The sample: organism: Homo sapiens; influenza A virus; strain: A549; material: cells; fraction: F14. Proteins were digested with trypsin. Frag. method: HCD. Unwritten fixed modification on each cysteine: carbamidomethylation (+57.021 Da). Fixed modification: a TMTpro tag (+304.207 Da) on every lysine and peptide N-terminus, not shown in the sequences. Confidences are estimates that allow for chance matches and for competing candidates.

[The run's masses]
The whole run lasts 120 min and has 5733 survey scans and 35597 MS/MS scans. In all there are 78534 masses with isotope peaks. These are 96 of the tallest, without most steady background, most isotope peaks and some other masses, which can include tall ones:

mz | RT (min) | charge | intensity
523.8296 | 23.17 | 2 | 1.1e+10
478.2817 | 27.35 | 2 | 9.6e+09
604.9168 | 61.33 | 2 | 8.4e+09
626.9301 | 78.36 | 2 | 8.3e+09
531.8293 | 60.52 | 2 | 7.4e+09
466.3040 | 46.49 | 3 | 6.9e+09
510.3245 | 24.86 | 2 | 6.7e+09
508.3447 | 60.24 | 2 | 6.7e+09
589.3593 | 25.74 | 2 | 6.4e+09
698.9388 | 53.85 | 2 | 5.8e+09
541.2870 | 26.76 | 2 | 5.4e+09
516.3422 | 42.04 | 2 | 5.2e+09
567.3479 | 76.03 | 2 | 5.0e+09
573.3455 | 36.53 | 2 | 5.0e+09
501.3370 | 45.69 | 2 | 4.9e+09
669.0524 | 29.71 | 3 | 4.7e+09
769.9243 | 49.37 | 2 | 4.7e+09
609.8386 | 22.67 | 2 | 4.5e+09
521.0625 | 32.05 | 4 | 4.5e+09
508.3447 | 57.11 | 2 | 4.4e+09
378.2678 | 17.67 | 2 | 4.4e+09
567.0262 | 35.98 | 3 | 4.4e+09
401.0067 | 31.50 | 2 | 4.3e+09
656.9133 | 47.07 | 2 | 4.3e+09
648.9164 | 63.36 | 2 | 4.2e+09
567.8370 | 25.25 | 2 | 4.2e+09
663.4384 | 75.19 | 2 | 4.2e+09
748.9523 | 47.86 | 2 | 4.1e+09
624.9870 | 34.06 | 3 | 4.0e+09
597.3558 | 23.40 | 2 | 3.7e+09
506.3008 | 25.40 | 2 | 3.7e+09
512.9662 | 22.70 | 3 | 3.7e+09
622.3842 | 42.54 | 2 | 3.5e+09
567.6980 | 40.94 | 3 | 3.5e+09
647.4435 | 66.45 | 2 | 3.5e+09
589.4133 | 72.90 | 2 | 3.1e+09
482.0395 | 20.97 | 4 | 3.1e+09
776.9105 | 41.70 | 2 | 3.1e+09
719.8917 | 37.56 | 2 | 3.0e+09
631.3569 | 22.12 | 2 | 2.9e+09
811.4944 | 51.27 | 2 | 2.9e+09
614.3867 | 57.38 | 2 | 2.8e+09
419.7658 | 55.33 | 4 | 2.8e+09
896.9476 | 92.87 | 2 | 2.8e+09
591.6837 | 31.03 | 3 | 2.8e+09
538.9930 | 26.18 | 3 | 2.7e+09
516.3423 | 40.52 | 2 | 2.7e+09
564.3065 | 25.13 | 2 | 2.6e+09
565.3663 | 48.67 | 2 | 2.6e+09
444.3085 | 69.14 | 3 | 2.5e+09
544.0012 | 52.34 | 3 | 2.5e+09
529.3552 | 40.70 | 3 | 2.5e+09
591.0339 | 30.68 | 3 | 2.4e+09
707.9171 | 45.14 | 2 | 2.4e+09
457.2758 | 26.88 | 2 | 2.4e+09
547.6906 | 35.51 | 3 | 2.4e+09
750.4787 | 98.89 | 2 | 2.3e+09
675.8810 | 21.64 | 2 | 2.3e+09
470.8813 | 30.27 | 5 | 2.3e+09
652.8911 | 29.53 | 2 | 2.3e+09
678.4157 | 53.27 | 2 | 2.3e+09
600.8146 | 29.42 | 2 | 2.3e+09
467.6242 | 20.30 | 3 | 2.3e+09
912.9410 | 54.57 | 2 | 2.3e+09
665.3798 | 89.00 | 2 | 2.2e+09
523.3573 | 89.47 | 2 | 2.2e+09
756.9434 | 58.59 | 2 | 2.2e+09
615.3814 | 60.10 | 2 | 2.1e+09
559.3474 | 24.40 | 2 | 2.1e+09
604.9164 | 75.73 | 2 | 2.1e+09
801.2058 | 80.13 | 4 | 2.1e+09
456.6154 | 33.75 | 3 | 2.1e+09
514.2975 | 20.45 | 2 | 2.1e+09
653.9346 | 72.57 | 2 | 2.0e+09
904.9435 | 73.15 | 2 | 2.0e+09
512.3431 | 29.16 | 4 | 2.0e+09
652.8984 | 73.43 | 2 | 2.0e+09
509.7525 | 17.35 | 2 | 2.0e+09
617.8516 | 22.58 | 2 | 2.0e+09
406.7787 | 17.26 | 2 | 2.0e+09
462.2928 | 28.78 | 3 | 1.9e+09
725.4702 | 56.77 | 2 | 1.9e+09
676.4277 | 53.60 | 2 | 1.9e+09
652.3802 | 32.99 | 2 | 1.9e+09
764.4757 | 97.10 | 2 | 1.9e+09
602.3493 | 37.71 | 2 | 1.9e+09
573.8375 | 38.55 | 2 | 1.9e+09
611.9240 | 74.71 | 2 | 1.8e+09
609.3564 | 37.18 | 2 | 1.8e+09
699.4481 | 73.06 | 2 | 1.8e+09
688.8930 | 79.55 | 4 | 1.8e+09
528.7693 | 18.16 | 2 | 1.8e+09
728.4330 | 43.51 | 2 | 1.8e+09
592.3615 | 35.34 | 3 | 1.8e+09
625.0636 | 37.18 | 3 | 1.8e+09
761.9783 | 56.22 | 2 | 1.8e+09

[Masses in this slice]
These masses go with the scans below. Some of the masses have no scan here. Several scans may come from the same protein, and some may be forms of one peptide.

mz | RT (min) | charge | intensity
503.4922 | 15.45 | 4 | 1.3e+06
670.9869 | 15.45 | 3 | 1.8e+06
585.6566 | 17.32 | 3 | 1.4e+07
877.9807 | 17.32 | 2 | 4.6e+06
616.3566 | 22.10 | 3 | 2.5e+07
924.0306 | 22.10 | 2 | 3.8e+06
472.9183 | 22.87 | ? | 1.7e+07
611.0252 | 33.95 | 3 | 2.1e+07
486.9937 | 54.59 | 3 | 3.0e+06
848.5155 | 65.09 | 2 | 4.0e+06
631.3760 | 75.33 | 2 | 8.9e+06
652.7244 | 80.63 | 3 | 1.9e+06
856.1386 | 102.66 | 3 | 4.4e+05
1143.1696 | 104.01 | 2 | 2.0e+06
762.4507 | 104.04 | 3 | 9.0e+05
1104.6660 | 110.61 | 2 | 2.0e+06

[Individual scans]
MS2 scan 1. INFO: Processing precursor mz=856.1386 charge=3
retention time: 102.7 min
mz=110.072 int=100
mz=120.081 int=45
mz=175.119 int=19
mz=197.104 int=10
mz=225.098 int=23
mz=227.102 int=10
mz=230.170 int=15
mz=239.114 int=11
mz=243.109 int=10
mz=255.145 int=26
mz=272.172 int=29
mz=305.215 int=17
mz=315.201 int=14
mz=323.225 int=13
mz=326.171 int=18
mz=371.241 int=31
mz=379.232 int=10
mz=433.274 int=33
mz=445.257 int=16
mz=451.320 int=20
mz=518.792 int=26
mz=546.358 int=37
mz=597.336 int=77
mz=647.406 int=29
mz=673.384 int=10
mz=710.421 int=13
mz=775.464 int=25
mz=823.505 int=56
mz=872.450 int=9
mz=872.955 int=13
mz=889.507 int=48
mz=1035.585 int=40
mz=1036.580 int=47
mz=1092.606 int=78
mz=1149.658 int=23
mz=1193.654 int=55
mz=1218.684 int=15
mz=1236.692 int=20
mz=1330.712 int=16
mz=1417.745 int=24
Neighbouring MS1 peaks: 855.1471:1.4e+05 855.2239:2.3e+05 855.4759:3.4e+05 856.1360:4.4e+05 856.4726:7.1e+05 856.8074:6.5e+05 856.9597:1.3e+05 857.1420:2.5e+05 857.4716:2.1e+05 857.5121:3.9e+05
Interpretation: QLTQNFLSHTGPDLIPEVPR
Est. probability: 99%
Peaks accounted for:
110.072,H immonium
1092.606,y10
597.336,y5
823.505,y7
1193.654,y11
889.507,b5
1036.580,b6
120.081,F immonium
1035.585,y9
546.358,b2
433.274,b1
371.241,y3
647.406,b3
272.172,y2
255.145,y2-NH3
775.464,b4
1417.745,y13
225.098,internal SH
1149.658,b7
1236.692,b8
175.119,y1
326.171,internal PDL
305.215,tag ion
1330.712,y12
1218.684,b8-H2O
710.421,y6
872.955,b13²⁺ isotope
239.114,internal HT
243.109,internal QN
227.102,internal PE
197.104,internal SH-CO
872.450,b13²⁺

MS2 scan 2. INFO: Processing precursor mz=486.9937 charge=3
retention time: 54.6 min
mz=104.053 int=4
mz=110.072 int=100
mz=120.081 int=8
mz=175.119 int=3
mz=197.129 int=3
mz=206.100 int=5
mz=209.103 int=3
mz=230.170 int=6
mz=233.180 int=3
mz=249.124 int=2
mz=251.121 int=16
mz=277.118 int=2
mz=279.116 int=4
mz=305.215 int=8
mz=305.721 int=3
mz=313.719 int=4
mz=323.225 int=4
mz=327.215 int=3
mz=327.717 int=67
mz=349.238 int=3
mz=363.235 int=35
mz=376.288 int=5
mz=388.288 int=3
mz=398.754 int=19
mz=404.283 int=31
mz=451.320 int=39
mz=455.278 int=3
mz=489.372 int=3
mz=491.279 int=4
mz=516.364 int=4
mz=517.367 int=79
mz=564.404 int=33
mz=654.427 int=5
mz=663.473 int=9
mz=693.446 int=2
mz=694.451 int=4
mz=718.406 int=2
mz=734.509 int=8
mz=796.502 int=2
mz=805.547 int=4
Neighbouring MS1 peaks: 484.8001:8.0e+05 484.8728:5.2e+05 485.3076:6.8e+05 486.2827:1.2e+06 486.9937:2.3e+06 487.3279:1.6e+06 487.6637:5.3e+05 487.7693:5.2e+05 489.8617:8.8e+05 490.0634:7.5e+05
Interpretation: VIHAAVLK
Est. probability: 99%
Peaks accounted for:
110.072,H immonium
517.367,b2
327.717,b3²⁺
451.320,y1
363.235,b4²⁺
564.404,y2
404.283,b1
398.754,b5²⁺
663.473,y3
734.509,y4
305.215,tag ion
376.288,a1
654.427,b3
805.547,y5
209.103,internal HA
489.372,a2
796.502,b5

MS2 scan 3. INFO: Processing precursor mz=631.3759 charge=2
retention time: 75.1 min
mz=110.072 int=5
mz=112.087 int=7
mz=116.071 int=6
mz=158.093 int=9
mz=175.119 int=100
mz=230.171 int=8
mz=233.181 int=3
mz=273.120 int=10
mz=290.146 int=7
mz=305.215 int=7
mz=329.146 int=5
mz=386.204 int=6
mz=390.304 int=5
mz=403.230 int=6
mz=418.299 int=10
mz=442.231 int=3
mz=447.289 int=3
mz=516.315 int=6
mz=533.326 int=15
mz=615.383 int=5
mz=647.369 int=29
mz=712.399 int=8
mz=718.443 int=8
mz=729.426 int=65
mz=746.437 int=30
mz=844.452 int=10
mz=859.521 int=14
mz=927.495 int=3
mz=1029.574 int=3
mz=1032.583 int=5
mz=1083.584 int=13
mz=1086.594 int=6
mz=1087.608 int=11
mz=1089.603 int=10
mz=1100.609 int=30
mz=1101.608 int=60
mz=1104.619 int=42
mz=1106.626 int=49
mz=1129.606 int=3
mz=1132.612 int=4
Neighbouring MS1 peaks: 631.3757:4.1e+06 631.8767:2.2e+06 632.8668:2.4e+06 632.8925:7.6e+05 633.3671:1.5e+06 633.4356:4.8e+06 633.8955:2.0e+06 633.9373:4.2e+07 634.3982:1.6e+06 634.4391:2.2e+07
Interpretation: LDNVLLDR
Est. probability: 99%
Peaks accounted for:
175.119,y1
729.426,y6
746.437,b4
647.369,b3
533.326,b2
859.521,b5
844.452,y7
273.120,y2-NH3
418.299,b1
158.093,y1-NH3
718.443,a4
712.399,y6-NH3
305.215,tag ion
112.087,R-NH3 immonium
290.146,y2
386.204,y3-NH3
516.315,y4
403.230,y3
329.146,internal DNV
390.304,a1
615.383,y5
442.231,internal DNVL

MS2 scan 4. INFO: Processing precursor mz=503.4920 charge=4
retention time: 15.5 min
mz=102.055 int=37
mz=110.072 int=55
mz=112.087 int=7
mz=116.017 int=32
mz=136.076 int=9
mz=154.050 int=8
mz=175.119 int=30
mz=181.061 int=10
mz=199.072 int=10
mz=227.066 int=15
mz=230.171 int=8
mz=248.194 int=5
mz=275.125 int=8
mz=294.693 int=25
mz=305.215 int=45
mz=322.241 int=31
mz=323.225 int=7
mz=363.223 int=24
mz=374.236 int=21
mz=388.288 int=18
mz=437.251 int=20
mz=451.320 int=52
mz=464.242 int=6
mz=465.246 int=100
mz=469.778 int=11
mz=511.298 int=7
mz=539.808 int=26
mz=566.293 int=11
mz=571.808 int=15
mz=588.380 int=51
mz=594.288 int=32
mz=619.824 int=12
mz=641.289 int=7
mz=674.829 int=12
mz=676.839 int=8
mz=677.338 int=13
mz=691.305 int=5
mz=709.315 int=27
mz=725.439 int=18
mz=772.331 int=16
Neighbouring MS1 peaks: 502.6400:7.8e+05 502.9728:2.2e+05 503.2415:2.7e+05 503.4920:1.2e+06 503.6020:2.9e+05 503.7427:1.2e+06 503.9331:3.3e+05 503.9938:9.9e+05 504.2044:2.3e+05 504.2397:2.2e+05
Interpretation: CEDCGM(ox)NVHHK
Est. probability: 99%
Peaks accounted for:
465.246,b1
110.072,H immonium
451.320,y1
588.380,y2
305.215,tag ion
102.055,E immonium
594.288,b2
709.315,b3
539.808,y7-CH4SO²⁺
294.693,y2²⁺
363.223,y3²⁺
437.251,a1
725.439,y3
571.808,y7²⁺
469.778,y5²⁺
566.293,a2
275.125,internal HH
691.305,b3-H2O

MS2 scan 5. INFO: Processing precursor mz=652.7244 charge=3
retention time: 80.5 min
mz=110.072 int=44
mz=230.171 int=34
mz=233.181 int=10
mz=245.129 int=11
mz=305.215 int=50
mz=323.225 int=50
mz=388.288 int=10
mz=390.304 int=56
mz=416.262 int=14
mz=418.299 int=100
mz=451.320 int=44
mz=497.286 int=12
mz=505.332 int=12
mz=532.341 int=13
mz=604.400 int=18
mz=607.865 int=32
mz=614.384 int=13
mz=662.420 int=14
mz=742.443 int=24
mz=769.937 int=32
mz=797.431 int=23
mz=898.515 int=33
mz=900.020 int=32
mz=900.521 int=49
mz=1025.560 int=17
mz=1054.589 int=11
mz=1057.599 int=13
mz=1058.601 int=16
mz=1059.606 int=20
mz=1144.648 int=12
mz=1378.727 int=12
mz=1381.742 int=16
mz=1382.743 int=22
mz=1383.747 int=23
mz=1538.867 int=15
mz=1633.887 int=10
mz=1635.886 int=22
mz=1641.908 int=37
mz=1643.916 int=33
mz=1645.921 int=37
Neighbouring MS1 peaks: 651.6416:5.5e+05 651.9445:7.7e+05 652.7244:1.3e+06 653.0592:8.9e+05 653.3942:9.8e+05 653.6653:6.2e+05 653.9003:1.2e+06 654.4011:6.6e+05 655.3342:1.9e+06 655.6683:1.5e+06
Interpretation: IPFIRPADQYK
Est. probability: 99%
Peaks accounted for:
418.299,b1
390.304,a1
305.215,tag ion
451.320,y1
769.937,y10²⁺
607.865,b8²⁺
742.443,y3
1025.560,y6
1538.867,y10
662.420,b3
614.384,y2

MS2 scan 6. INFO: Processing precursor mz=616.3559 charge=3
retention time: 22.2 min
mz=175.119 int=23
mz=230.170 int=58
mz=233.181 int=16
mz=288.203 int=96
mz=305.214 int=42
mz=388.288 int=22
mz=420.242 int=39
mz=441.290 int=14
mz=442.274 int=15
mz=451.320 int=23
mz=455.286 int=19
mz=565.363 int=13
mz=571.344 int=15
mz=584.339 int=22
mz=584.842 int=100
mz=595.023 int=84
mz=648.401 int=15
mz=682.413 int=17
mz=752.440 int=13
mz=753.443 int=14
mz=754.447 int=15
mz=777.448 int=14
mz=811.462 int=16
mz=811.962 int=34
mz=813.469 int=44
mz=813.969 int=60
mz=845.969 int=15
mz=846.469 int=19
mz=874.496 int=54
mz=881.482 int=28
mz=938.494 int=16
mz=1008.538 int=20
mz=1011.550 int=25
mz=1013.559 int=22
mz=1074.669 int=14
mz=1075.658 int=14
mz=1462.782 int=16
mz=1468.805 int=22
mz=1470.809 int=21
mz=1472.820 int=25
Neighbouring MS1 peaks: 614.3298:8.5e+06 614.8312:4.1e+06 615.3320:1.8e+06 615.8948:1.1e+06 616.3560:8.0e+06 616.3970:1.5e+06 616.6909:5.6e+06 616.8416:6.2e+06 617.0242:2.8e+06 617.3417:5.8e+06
Interpretation: DGKPEM(ox)NK
Est. probability: 90%
Peaks accounted for:
595.023,p-CH4SO³⁺
874.496,y5-CH4SO
305.214,tag ion
420.242,b1
451.320,y1
455.286,b3²⁺
938.494,y5
648.401,y3-CH4SO
777.448,y4-CH4SO
565.363,y2

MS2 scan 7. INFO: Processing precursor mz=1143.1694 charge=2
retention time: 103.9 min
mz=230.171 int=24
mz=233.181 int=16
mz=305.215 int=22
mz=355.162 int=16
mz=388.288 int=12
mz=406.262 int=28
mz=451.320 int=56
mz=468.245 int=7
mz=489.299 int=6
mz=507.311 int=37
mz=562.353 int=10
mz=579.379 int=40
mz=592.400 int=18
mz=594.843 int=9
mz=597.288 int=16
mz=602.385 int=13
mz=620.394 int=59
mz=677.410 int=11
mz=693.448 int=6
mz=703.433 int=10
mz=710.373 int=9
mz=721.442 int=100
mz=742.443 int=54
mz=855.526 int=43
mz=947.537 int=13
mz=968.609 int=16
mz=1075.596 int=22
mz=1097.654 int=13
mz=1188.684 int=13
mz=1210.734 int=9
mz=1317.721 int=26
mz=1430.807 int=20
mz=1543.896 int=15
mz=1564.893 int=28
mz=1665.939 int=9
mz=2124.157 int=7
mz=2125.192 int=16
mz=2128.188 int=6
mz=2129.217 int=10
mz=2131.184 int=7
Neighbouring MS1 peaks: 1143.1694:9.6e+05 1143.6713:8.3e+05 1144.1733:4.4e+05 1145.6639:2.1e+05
Interpretation: TTITPEQLEILYQK
Est. probability: 99%
Peaks accounted for:
721.442,b4
620.394,b3
451.320,y1
742.443,y3
855.526,y4
579.379,y2
507.311,b2
406.262,b1
1564.893,y10
1317.721,b9
305.215,tag ion
1075.596,b7
1430.807,b10
592.400,a3
597.288,internal PEQLE
968.609,y5
355.162,internal PEQ
1543.896,b11
602.385,b3-H2O
947.537,b6
1097.654,y6
1188.684,b8
703.433,b4-H2O
562.353,y2-NH3
1210.734,y7
1665.939,y11
710.373,internal PEQLEI
468.245,internal PEQL
489.299,b2-H2O
693.448,a4

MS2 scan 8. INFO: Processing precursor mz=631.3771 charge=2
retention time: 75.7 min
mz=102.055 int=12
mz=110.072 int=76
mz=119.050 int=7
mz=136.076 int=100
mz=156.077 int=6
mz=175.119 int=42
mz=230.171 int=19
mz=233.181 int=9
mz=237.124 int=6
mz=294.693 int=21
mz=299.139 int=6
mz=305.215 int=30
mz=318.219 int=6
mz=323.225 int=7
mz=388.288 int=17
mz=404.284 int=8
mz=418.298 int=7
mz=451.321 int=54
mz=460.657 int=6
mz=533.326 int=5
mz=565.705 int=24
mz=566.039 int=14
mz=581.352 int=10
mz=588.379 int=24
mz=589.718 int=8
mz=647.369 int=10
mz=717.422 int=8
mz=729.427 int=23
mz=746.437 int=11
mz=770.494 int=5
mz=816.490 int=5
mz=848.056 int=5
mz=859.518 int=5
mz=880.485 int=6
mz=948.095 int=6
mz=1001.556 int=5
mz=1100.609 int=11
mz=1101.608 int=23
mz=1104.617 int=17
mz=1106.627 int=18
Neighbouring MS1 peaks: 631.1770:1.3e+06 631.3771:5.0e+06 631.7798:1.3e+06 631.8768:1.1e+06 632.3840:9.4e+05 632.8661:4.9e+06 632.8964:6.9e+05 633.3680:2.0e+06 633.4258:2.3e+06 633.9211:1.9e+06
Same precursor as scan 3. The peaks in common include that scan's b1, b2, b3, b4, b5, y1 and y6.
Interpretation: LDNVLLDR
Est. probability: 99%
Peaks accounted for:
175.119,y1
305.215,tag ion
729.427,y6
746.437,b4
647.369,b3
418.298,b1
533.326,b2
859.518,b5

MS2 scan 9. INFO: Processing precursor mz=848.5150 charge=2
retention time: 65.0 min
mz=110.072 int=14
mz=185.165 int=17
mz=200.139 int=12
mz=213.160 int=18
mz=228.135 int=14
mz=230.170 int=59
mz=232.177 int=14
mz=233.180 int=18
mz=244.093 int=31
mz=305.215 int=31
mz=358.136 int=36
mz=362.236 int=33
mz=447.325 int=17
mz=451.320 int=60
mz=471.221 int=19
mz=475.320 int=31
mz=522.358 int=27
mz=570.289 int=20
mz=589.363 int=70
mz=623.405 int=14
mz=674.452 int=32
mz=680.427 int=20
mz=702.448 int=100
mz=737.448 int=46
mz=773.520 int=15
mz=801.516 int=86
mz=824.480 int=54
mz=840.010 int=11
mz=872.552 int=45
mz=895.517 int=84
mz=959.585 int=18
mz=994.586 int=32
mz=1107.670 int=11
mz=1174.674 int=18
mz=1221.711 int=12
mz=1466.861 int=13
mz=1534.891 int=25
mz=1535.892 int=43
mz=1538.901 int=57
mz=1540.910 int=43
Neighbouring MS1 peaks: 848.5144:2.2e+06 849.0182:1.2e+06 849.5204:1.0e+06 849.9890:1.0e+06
Interpretation: GLNLVASGGTAK
Est. probability: 99%
Peaks accounted for:
702.448,b4
801.516,b5
895.517,y7
589.363,b3
451.320,y1
824.480,y6
737.448,y5
872.552,b6
362.236,b1
994.586,y8
674.452,a4
305.215,tag ion
475.320,b2
522.358,y2
680.427,y4
959.585,b7
1174.674,b10
213.160,internal LV
185.165,internal LV-CO
447.325,a2
773.520,a5
228.135,internal LN
623.405,y3
200.139,internal LN-CO
1221.711,y10
1107.670,y9
840.010,p-NH3²⁺

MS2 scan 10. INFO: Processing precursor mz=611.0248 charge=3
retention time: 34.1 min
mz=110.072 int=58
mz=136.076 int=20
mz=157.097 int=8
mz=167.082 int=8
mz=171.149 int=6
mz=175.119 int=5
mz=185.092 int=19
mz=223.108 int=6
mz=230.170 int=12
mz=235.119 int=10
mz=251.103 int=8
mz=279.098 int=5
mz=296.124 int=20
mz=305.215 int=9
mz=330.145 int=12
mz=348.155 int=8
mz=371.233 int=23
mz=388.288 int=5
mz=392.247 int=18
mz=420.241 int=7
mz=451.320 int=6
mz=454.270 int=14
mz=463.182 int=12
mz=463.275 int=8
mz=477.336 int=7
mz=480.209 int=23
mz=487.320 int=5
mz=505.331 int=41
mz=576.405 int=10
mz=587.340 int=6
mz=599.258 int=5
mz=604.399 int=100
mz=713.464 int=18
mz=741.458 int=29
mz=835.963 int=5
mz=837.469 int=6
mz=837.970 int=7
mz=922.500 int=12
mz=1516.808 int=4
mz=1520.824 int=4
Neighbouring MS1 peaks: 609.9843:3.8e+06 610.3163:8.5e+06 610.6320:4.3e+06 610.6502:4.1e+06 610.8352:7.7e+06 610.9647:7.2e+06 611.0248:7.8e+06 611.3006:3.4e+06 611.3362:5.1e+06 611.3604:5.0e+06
Against scan 6, this peptide measures about 15.99 Da lighter. Shared peaks include that scan's b1 and y1. Moved by the same mass: that scan's y5 to 922.500.
Interpretation: DGKPEMNK
Est. probability: 75%
Could also be: SIVHAVQAGIFVER with an M+1 precursor - 5%
Different peptides fit this precursor.
Peaks accounted for under the best match:
392.247,a1
922.500,y5
305.215,tag ion
420.241,b1
451.320,y1

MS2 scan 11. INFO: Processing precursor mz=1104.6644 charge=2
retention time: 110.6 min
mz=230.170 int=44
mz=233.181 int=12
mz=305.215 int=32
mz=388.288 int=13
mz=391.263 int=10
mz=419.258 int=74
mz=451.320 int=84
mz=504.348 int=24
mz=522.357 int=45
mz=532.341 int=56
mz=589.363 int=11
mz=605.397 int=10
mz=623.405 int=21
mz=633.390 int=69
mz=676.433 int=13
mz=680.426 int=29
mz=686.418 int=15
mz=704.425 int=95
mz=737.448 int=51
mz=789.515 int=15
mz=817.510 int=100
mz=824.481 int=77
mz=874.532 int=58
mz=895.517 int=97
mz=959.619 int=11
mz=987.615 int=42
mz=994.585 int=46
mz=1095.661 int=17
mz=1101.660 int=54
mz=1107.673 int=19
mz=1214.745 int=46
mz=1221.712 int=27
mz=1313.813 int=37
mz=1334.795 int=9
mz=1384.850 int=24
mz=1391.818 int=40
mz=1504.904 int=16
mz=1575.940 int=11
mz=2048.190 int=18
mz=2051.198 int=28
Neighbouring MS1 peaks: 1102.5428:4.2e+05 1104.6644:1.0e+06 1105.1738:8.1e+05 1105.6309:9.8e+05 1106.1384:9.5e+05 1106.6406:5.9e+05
Compared with scan 9, the neutral mass is about 512.30 Da heavier. The peaks in common include scan 9's y3, y4, y5, y6, y7, y8, y9 and y10. Shifted by that mass: scan 9's b1 to 874.532 (b6 here), b2 to 987.615 (b7 here), b3 to 1101.660 (b8 here), b4 to 1214.745 (b9 here), b5 to 1313.813 (b10 here).
Interpretation: NLTALGLNLVASGGTAK
Est. probability: 99%
Peaks accounted for:
817.510,b5
895.517,y7
704.425,b4
451.320,y1
824.481,y6
419.258,b1
633.390,b3
874.532,b6
532.341,b2
1101.660,b8
737.448,y5
1214.745,b9
994.585,y8
522.357,y2
987.615,b7
1391.818,y12
1313.813,b10
305.215,tag ion
680.426,y4
1221.712,y10
1384.850,b11
504.348,a2
623.405,y3
1107.673,y9
1095.661,p-H2O²⁺
1504.904,y13
686.418,b4-H2O
789.515,a5
676.433,a4
1575.940,y14
959.619,a7
605.397,a3
391.263,a1
1334.795,y11

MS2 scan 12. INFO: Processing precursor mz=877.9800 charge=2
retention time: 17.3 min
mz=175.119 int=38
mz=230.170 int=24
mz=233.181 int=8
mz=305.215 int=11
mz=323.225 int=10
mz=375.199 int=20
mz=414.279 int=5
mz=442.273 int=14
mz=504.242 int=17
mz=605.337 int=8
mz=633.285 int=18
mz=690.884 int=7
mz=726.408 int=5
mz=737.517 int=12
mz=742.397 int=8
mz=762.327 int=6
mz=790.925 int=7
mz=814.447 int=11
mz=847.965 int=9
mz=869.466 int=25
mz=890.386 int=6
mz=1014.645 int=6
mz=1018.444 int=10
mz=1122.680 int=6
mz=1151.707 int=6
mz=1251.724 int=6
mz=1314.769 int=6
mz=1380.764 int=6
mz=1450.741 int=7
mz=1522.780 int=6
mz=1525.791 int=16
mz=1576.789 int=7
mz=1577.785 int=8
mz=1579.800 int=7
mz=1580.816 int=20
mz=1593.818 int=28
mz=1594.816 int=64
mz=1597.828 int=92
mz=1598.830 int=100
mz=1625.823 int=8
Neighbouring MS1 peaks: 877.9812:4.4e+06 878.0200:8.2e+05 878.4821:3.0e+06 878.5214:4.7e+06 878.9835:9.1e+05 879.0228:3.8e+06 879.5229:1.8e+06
Interpretation: KQQEEEAER
Est. probability: 99%
Peaks accounted for:
175.119,y1
869.466,p-NH3²⁺
375.199,y3
633.285,y5
504.242,y4
737.517,b1
305.215,tag ion
1018.444,y8
690.884,b6²⁺
790.925,b8²⁺
762.327,y6
1380.764,b6
1122.680,b4
890.386,y7
1251.724,b5
726.408,b7²⁺

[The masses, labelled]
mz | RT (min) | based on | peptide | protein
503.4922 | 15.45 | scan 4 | CEDCGM(ox)NVHHK | PRKCD
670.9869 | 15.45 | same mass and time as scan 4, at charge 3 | CEDCGM(ox)NVHHK | PRKCD
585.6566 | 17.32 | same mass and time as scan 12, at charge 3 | KQQEEEAER | MYO6
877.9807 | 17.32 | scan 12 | KQQEEEAER | MYO6
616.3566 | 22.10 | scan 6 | DGKPEM(ox)NK | MYO6
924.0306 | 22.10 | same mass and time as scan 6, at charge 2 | DGKPEM(ox)NK | MYO6
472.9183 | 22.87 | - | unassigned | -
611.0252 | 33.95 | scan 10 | DGKPEMNK (uncertain) | MYO6, if the peptide is right
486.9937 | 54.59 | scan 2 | VIHAAVLK | RAB3GAP1
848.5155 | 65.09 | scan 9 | GLNLVASGGTAK | ATIC
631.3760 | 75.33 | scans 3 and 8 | LDNVLLDR | PRKCD
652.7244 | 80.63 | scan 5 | IPFIRPADQYK | MYO6
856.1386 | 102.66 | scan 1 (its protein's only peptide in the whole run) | QLTQNFLSHTGPDLIPEVPR | GRK6 (rests on one peptide)
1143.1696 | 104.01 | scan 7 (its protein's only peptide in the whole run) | TTITPEQLEILYQK | ZFHX3 (rests on one peptide)
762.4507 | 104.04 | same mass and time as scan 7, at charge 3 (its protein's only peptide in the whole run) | TTITPEQLEILYQK | ZFHX3 (rests on one peptide)
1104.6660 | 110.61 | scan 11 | NLTALGLNLVASGGTAK | ATIC

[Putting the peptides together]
- Scans 3, 4 and 8: 2 peptides of Protein kinase C delta type (PRKCD, Q05655). These scans cover residues 261-271 and 476-483 of its 676 residues.
- Scans 5, 6 and 12: 3 peptides of Unconventional myosin-VI (MYO6, Q9UM54). These scans cover residues 862-869, 917-925 and 1182-1192 of its 1294 residues. Scan 10 may belong here too.
- Scans 9 and 11: 2 peptides of Bifunctional purine biosynthesis protein ATIC (ATIC, P31939). These scans cover residues 23-39 of its 592 residues.